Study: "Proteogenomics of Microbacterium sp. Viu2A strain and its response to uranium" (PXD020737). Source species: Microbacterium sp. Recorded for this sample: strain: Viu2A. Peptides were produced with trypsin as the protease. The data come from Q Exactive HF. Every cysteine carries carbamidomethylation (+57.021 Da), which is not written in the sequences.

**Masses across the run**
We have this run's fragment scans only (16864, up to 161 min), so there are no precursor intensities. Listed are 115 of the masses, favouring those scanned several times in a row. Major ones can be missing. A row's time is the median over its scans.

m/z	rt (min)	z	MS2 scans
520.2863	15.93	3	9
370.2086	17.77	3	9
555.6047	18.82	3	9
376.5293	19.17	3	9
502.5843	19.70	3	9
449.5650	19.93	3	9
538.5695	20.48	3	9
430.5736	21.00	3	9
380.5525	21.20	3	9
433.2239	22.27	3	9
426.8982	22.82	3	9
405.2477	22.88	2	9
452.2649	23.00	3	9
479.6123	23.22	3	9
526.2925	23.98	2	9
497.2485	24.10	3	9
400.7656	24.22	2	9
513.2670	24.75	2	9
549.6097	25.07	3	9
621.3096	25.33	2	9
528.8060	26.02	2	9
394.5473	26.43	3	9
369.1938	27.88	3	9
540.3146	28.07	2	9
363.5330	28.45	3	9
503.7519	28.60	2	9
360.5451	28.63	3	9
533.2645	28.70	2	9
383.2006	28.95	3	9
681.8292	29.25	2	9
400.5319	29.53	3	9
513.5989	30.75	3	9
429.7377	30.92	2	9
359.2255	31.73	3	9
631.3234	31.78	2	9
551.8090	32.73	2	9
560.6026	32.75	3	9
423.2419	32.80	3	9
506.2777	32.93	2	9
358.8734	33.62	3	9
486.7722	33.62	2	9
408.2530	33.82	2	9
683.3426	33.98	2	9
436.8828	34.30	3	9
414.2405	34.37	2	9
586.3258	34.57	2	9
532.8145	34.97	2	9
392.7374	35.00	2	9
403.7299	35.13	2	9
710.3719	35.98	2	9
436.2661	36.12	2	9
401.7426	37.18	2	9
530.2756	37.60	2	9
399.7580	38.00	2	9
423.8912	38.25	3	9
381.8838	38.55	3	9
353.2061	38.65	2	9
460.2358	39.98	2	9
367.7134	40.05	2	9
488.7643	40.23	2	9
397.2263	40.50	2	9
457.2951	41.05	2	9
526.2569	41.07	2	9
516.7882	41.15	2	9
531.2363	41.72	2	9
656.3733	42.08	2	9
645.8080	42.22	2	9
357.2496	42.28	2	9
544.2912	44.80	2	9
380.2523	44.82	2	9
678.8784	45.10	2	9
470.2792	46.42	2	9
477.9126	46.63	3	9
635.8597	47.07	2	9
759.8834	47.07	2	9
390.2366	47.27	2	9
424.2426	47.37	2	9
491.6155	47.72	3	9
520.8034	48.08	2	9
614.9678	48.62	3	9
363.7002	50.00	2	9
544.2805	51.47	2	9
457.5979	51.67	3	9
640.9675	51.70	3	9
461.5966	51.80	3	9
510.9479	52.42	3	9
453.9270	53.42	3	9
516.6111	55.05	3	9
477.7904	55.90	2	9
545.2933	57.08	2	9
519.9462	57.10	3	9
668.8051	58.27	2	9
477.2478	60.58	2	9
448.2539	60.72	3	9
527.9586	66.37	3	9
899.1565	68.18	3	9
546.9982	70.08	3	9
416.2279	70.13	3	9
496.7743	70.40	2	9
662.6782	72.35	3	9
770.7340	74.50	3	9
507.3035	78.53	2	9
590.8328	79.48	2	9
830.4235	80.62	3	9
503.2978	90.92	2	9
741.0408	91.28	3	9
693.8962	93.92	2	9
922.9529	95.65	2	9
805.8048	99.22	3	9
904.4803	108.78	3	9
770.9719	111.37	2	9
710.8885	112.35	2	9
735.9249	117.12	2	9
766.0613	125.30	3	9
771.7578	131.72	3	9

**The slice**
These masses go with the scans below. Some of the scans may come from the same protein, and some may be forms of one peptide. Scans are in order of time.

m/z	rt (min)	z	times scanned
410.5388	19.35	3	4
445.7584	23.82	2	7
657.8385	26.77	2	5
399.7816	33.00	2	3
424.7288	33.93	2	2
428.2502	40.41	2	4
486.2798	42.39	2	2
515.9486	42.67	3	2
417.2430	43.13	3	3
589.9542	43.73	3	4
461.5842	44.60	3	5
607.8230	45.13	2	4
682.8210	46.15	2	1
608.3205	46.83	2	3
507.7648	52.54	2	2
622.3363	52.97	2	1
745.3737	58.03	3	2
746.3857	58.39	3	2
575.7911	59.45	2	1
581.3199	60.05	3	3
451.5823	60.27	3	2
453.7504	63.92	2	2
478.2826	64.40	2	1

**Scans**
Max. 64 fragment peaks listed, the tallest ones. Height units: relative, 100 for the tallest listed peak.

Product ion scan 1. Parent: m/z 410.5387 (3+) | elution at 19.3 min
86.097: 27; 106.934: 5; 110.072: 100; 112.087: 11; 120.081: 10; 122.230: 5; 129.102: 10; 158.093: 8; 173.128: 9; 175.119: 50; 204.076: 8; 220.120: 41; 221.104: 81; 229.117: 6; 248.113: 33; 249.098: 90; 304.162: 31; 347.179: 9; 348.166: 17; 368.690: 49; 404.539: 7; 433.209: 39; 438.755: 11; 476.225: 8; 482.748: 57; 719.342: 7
Fragment annotation:
110.07	immonium H
112.09	immonium R-NH3
120.08	immonium F
158.09	y1-NH3
175.12	y1
229.12	int. VE
248.11	b2-H2O
249.10	b2-NH3
304.16	y2
347.18	b3-H2O
348.17	b3-NH3
368.69	y5²⁺
404.54	precursor-H2O³⁺
433.21	y3
476.23	b4-H2O
482.75	y7²⁺
719.34	y5-NH3
Best match: QHVEFREER (confidence 99%)
From: 50S ribosomal protein L33 (rpmG, A0ACD4B5S9, Microbacterium maritypicum)

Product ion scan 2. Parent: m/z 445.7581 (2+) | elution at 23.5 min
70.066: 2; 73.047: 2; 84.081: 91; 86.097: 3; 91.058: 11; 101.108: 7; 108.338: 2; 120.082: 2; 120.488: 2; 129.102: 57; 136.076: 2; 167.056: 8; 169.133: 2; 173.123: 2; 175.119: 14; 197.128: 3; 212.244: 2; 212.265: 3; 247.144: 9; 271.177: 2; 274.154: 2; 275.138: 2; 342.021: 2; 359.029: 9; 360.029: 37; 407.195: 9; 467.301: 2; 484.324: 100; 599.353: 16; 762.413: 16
Fragment annotation:
70.07	immonium P
84.08	immonium K-NH3
86.10	immonium L/I
101.11	a1
136.08	immonium Y
169.13	int. PV-CO
175.12	y1
197.13	int. PV
271.18	y2-NH3
274.15	b2-H2O
275.14	b2-NH3
407.20	b3
467.30	y4-NH3
484.32	y4
599.35	y5
762.41	y6
Best match: KYDPVIR (confidence 99%)
From: 50S ribosomal protein L33 (rpmG, A0ACD4B5S9, Microbacterium maritypicum)

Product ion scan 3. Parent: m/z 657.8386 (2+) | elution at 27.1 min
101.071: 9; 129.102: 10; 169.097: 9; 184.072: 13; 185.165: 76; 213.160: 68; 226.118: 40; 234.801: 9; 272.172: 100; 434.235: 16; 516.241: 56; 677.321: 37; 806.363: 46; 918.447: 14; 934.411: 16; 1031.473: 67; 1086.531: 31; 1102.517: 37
Fragment annotation:
101.07	immonium Q
169.10	int. AP
185.17	a2
213.16	b2
226.12	int. PQ
434.24	y4
516.24	y10²⁺
677.32	y7
806.36	y8
1031.47	y10
1102.52	y11
Best match: VIAPQEGADASTR (confidence 99%)
From: Class I SAM-dependent RNA methyltransferase (F6W70_15270, A0AAD3X3B6, Microbacterium maritypicum)

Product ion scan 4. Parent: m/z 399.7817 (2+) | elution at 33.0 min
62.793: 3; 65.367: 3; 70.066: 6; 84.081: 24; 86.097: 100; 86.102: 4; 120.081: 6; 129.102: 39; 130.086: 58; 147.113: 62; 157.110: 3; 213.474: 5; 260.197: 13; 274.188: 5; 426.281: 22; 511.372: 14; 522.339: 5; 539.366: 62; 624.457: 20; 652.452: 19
Fragment annotation:
84.08	immonium K-NH3
86.10	immonium L/I
129.10	y1-H2O
130.09	y1-NH3
147.11	y1
260.20	y2
426.28	b4
511.37	a5
522.34	b5-NH3
539.37	b5
624.46	a6
652.45	b6
Best match: RVVALIK (confidence 98%)
From: 50S ribosomal protein L22 (rplV, A0ACD4B4S6, Microbacterium maritypicum)

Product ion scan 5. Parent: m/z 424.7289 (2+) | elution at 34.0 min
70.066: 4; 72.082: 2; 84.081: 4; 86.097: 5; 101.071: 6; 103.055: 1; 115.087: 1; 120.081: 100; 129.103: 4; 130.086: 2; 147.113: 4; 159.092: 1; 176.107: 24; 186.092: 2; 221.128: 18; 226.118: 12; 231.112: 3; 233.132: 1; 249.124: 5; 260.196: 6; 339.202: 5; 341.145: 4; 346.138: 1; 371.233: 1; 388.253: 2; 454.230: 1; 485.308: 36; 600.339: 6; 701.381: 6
Fragment annotation:
70.07	immonium P
84.08	immonium K-NH3
86.10	immonium L/I
101.07	immonium Q
120.08	immonium F
129.10	y1-H2O
130.09	y1-NH3
147.11	y1
221.13	a2
226.12	int. PQ
231.11	b2-H2O
249.12	b2
260.20	y2
339.20	int. PQI
341.15	int. DPQ
346.14	b3-H2O
371.23	y3-NH3
388.25	y3
454.23	int. DPQI
485.31	y4
600.34	y5
701.38	y6
Best match: FTDPQIK (confidence 99%)
From: Extracellular solute-binding protein (PWF71_13310, A0AAJ5V9D1, Microbacterium maritypicum)

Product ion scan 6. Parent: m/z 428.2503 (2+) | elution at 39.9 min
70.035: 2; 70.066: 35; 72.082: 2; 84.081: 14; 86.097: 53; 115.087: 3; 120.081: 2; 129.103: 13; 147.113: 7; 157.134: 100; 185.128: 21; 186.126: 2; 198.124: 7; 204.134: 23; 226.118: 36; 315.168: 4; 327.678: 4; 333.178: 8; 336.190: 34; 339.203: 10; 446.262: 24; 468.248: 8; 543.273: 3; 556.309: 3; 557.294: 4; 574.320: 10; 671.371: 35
Fragment annotation:
70.07	immonium P
84.08	immonium K-NH3
86.10	immonium L/I
129.10	y1-H2O
147.11	y1
157.13	a2
185.13	b2
186.13	y2-H2O
198.12	int. PQ-CO
204.13	y2
226.12	int. PQ
315.17	y3-H2O
327.68	y6-NH3²⁺
333.18	y3
336.19	y6²⁺
339.20	int. LPQ
446.26	y4
468.25	int. PQLE
556.31	y5-H2O
557.29	y5-NH3
574.32	y5
671.37	y6
Best match: ALPQLEGK (confidence 99%)
From: Glyceraldehyde-3-phosphate dehydrogenase (F6W70_04825, A0AAD3ZZN4, Microbacterium maritypicum)

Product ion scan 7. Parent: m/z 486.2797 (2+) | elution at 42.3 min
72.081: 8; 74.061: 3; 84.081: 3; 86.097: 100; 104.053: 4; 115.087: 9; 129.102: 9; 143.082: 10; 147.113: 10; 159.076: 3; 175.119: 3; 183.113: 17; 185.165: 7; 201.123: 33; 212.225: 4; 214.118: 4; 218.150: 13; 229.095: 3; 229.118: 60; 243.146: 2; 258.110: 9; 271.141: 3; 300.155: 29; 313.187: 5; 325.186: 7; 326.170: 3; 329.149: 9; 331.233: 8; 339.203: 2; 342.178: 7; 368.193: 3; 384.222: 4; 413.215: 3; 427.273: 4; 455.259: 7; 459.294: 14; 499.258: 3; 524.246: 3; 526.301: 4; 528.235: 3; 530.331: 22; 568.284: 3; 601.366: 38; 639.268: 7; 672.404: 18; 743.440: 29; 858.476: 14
Fragment annotation:
84.08	immonium K-NH3
86.10	immonium L/I
115.09	int. AA-CO
129.10	y1-H2O
143.08	int. AA
147.11	y1
201.12	a2
214.12	int. AAA
218.15	y2
229.12	b2
258.11	int. DAA
271.14	int. AAAG
300.16	b3
313.19	int. AGAL
331.23	y3
459.29	y5
530.33	y6
601.37	y7
672.40	y8
743.44	y9
858.48	y10
Best match: LDAAAAGALAK (confidence 99%)
From: Arginine--tRNA ligase (argS, A0AAD3X4N5, Microbacterium maritypicum)

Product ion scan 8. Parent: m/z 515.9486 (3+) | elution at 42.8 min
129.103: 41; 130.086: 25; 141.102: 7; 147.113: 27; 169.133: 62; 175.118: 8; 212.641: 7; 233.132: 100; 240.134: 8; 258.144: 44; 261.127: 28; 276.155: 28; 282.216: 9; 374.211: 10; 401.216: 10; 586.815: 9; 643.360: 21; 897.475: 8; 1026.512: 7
Fragment annotation:
129.10	y1-H2O
130.09	y1-NH3
147.11	y1
233.13	a2
258.14	y2-H2O
261.13	b2
276.16	y2
374.21	b3
586.82	y10²⁺
643.36	y11²⁺
Best match: M(+15.99)LIAQRPTLTEEK (confidence 90%)
From: DNA-directed RNA polymerase subunit alpha (NMQ05_14460, A0ACD4B485, Microbacterium maritypicum)

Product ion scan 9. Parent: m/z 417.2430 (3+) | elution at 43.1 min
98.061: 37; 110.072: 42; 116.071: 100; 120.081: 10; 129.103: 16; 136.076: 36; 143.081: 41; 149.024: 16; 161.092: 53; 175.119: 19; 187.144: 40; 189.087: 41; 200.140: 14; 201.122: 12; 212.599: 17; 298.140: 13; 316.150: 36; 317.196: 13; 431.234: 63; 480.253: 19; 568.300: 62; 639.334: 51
Fragment annotation: -
Best match: none found

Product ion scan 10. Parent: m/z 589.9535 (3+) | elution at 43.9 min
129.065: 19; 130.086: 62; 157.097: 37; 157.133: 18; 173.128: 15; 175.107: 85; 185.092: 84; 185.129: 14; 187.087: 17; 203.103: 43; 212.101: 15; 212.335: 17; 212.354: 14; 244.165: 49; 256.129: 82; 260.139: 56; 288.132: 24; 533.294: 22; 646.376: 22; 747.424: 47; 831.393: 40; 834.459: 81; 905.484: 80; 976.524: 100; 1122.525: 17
Fragment annotation: -
Best match: no confident match

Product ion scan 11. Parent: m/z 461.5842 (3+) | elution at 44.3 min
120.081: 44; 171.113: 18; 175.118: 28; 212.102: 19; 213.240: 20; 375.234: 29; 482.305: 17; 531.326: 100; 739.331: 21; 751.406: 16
Fragment annotation:
171.11	int. IG
175.12	y1
375.23	y3
531.33	y5
739.33	b8
Best match: GADAHSTVIGVVTR (confidence 90%)
From: histidine kinase (F6W70_06040, A0AAD3X433, Microbacterium maritypicum)

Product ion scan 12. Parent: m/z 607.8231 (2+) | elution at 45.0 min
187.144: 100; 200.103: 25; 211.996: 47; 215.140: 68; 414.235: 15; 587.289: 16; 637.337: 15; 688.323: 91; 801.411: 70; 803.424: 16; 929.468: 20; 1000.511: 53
Fragment annotation:
187.14	a2
200.10	int. AQ
215.14	b2
414.24	b4
688.32	y6
801.41	y7
929.47	y8
1000.51	y9
Best match: TLAQITGPEER (confidence 99%)
From: a variant or close relative of UDP-N-acetylmuramoyl-tripeptide--D-alanyl-D-alanine ligase (murF, A0AAJ5VDN2, Microbacterium maritypicum)

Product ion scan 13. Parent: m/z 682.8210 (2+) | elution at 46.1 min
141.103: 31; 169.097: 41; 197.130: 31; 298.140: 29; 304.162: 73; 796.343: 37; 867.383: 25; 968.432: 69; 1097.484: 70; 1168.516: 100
Fragment annotation:
141.10	int. PA-CO
169.10	int. PA
197.13	b2
298.14	int. PAE
304.16	y2
796.34	y6
867.38	y7
968.43	y8
1097.48	y9
1168.52	y10
Best match: VPAETAFETDER (confidence 99%)
From: Aldose 1-epimerase family protein (PWF71_02555, A0AAJ5VC82, Microbacterium maritypicum)

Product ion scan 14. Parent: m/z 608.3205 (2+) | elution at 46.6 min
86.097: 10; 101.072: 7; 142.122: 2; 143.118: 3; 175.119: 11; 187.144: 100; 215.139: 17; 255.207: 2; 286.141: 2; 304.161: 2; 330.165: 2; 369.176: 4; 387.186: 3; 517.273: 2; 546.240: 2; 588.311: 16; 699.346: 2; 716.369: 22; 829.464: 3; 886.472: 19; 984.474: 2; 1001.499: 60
Fragment annotation:
86.10	immonium L/I
101.07	immonium Q
175.12	y1
187.14	a2
215.14	b2
286.14	y5-NH3²⁺
304.16	y2
330.17	b3
369.18	b4-H2O
387.19	b4
517.27	y4
588.31	y5
699.35	y6-NH3
716.37	y6
886.47	y8
984.47	y9-NH3
1001.50	y9
Best match: TIDGLQANVER (confidence 99%)
From: Fumarate hydratase class II (fumC, A0AAD3X3T4, Microbacterium maritypicum)

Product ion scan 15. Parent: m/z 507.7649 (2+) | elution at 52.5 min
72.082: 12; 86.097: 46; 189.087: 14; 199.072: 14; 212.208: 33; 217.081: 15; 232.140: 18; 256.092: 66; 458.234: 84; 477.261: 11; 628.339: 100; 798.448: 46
Fragment annotation:
86.10	immonium L/I
189.09	a2
199.07	b2-H2O
217.08	b2
232.14	y2
256.09	b3-H2O
458.23	y4
628.34	y6
798.45	y8
Best match: DTGLGLPEGR (confidence 90%)
From: histidine kinase (F6W70_06040, A0AAD3X433, Microbacterium maritypicum)

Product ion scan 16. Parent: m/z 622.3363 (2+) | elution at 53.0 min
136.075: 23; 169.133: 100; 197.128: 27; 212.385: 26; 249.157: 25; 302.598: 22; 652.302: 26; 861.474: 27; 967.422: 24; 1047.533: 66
Fragment annotation:
169.13	a2
197.13	b2
1047.53	y10
Best match: VPDKSGNSLAQK (confidence 60%) or other (confidence 40%)
From: DUF499 domain-containing protein (NMQ05_13060, A0ACD4B316, Microbacterium maritypicum), if the peptide is right

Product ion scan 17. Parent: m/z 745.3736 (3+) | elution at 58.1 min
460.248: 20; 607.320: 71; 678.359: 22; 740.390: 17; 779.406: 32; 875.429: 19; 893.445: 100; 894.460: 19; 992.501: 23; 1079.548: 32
Fragment annotation:
460.25	y4
607.32	y5
678.36	y6
740.39	b7
779.41	y7
875.43	y8-H2O
893.45	y8
992.50	y9
1079.55	y10
Best match: KGTPQEVANETSVNTAFGVER (confidence 90%)
From: 3-isopropylmalate dehydrogenase (leuB, A0AAD4A025, Microbacterium maritypicum)

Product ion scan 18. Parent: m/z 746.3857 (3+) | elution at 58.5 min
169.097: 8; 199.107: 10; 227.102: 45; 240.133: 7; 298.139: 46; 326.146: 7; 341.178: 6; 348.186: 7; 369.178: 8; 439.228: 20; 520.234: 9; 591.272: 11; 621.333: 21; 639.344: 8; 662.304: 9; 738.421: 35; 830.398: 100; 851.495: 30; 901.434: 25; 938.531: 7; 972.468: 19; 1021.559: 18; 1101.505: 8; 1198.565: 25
Fragment annotation:
169.10	int. AP
199.11	int. TP
227.10	int. PE
240.13	int. AAP
298.14	int. PEA
326.15	b3
348.19	y3
369.18	int. PEAA
439.23	b4
520.23	y5
591.27	y6
621.33	b6-H2O
639.34	b6
662.30	y7
830.40	y9
851.50	b8
901.43	y10
938.53	b9
972.47	y11
1021.56	b10-H2O
1101.51	y12
1198.57	y13
Best match: TSHITVVLSTPEAAPAAAGDSNK (confidence 99%)
From: 50S ribosomal protein L22 (rplV, A0ACD4B4S6, Microbacterium maritypicum)

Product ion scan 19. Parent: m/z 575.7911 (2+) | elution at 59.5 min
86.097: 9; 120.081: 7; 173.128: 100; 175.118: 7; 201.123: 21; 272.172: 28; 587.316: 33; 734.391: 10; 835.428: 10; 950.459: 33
Fragment annotation:
86.10	immonium L/I
120.08	immonium F
173.13	a2
175.12	y1
201.12	b2
272.17	y2
587.32	y5
734.39	y6
835.43	y7
950.46	y8
Best match: SIDTFSVEPR (confidence 99%)
From: AAA family ATPase (MLI01_05910, A0A4Y4B258, Microbacterium maritypicum)

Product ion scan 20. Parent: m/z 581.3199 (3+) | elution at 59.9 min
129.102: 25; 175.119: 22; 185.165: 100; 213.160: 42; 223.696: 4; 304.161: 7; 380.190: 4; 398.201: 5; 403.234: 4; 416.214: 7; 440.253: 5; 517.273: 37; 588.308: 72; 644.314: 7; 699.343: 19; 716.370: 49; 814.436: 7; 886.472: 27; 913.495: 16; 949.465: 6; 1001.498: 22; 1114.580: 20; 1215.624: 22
Compared with scan 14, the neutral mass is about 526.31 Da heavier. Recurring here: scan 14's y1, y2, y4, y5, y6, y8 and y9. Moved by the same mass: scan 14's b4 to 913.50 (b9 here).
Fragment annotation:
175.12	y1
185.17	a2
213.16	b2
304.16	y2
403.23	y3
416.21	int. ADKT
517.27	y4
588.31	y5
699.34	y6-NH3
716.37	y6
886.47	y8
913.50	b9
1001.50	y9
1114.58	y10
1215.62	y11
Best match: VLADKTIDGLQANVER (confidence 99%)
From: Fumarate hydratase class II (fumC, A0AAD3X3T4, Microbacterium maritypicum)

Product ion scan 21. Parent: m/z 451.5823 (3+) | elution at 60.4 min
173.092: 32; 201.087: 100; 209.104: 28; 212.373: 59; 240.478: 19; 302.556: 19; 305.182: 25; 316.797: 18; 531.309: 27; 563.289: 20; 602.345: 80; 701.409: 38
Fragment annotation:
209.10	b2
305.18	y3
563.29	b6
Best match: AHPGSLPQFITGK (confidence 90%)
From: AAA family ATPase (MLI01_05910, A0A4Y4B258, Microbacterium maritypicum)

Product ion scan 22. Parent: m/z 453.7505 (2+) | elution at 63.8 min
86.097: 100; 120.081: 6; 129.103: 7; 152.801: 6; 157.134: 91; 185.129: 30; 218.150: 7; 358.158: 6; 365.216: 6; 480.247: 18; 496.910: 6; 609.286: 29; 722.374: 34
Fragment annotation:
86.10	immonium L/I
120.08	immonium F
129.10	y1-H2O
157.13	a2
185.13	b2
218.15	y2
358.16	int. IED
365.22	y3
480.25	y4
609.29	y5
722.37	y6
Best match: ALIEDFAK (confidence 99%)
From: Molecular chaperone DnaJ (dnaJ, A0ACD4BAN5, Microbacterium maritypicum)

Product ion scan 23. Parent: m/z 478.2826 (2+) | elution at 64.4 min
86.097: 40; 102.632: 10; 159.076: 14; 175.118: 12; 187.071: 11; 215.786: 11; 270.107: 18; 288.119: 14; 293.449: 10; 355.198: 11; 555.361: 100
Fragment annotation:
86.10	immonium L/I
159.08	a2
175.12	y1
187.07	b2
270.11	b3-H2O
288.12	b3
555.36	y5
Best match: DATLPLVAR (confidence 99%)
From: Dihydroxyacetone kinase subunit L (MLI01_12760, A0A4Y4B3P7, Microbacterium maritypicum)

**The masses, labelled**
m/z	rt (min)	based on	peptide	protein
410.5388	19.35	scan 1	QHVEFREER	rpmG
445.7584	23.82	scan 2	KYDPVIR	rpmG
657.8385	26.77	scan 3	VIAPQEGADASTR	Class I SAM-dependent RNA methyltransferase (A0AAD3X3B6)
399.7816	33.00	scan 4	RVVALIK	rplV
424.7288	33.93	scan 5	FTDPQIK	Extracellular solute-binding protein (A0AAJ5V9D1)
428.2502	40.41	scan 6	ALPQLEGK	Glyceraldehyde-3-phosphate dehydrogenase (A0AAD3ZZN4)
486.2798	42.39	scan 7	LDAAAAGALAK	argS
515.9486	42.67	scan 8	M(+15.99)LIAQRPTLTEEK	DNA-directed RNA polymerase subunit alpha (A0ACD4B485)
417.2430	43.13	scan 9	not assigned	-
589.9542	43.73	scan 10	not assigned	-
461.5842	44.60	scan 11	GADAHSTVIGVVTR	histidine kinase (A0AAD3X433)
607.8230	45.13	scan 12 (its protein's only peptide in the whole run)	TLAQITGPEER	a variant or close relative of murF (rests on one peptide)
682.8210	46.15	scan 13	VPAETAFETDER	Aldose 1-epimerase family protein (A0AAJ5VC82)
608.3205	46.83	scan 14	TIDGLQANVER	fumC
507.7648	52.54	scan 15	DTGLGLPEGR	histidine kinase (A0AAD3X433)
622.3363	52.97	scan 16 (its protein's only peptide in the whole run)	VPDKSGNSLAQK (uncertain)	DUF499 domain-containing protein (A0ACD4B316), if the peptide is right (rests on one peptide)
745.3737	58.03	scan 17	KGTPQEVANETSVNTAFGVER	leuB
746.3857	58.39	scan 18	TSHITVVLSTPEAAPAAAGDSNK	rplV
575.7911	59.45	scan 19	SIDTFSVEPR	AAA family ATPase (A0A4Y4B258)
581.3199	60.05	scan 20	VLADKTIDGLQANVER	fumC
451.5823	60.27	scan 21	AHPGSLPQFITGK	AAA family ATPase (A0A4Y4B258)
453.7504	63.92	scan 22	ALIEDFAK	dnaJ
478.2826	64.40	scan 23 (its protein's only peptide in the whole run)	DATLPLVAR	Dihydroxyacetone kinase subunit L (A0A4Y4B3P7) (rests on one peptide)

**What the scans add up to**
- Scans 1 and 2: 2 peptides of 50S ribosomal protein L33 (rpmG, A0ACD4B5S9, Microbacterium maritypicum). These scans cover residues 41-56 of its 56 residues.
- Scans 4 and 18: 2 peptides of 50S ribosomal protein L22 (rplV, A0ACD4B4S6, Microbacterium maritypicum). These scans cover residues 20-26 and 106-128 of its 132 residues.
- Scans 11 and 15: 2 peptides of histidine kinase (F6W70_06040, A0AAD3X433, Microbacterium maritypicum). These scans cover residues 119-132 and 440-449 of its 494 residues.
- Scans 14 and 20: 2 peptides of Fumarate hydratase class II (fumC, A0AAD3X3T4, Microbacterium maritypicum). These scans cover residues 378-393 of its 464 residues.
- Scans 19 and 21: 2 peptides of AAA family ATPase (MLI01_05910, A0A4Y4B258, Microbacterium maritypicum). These scans cover residues 72-84 and 214-223 of its 1239 residues.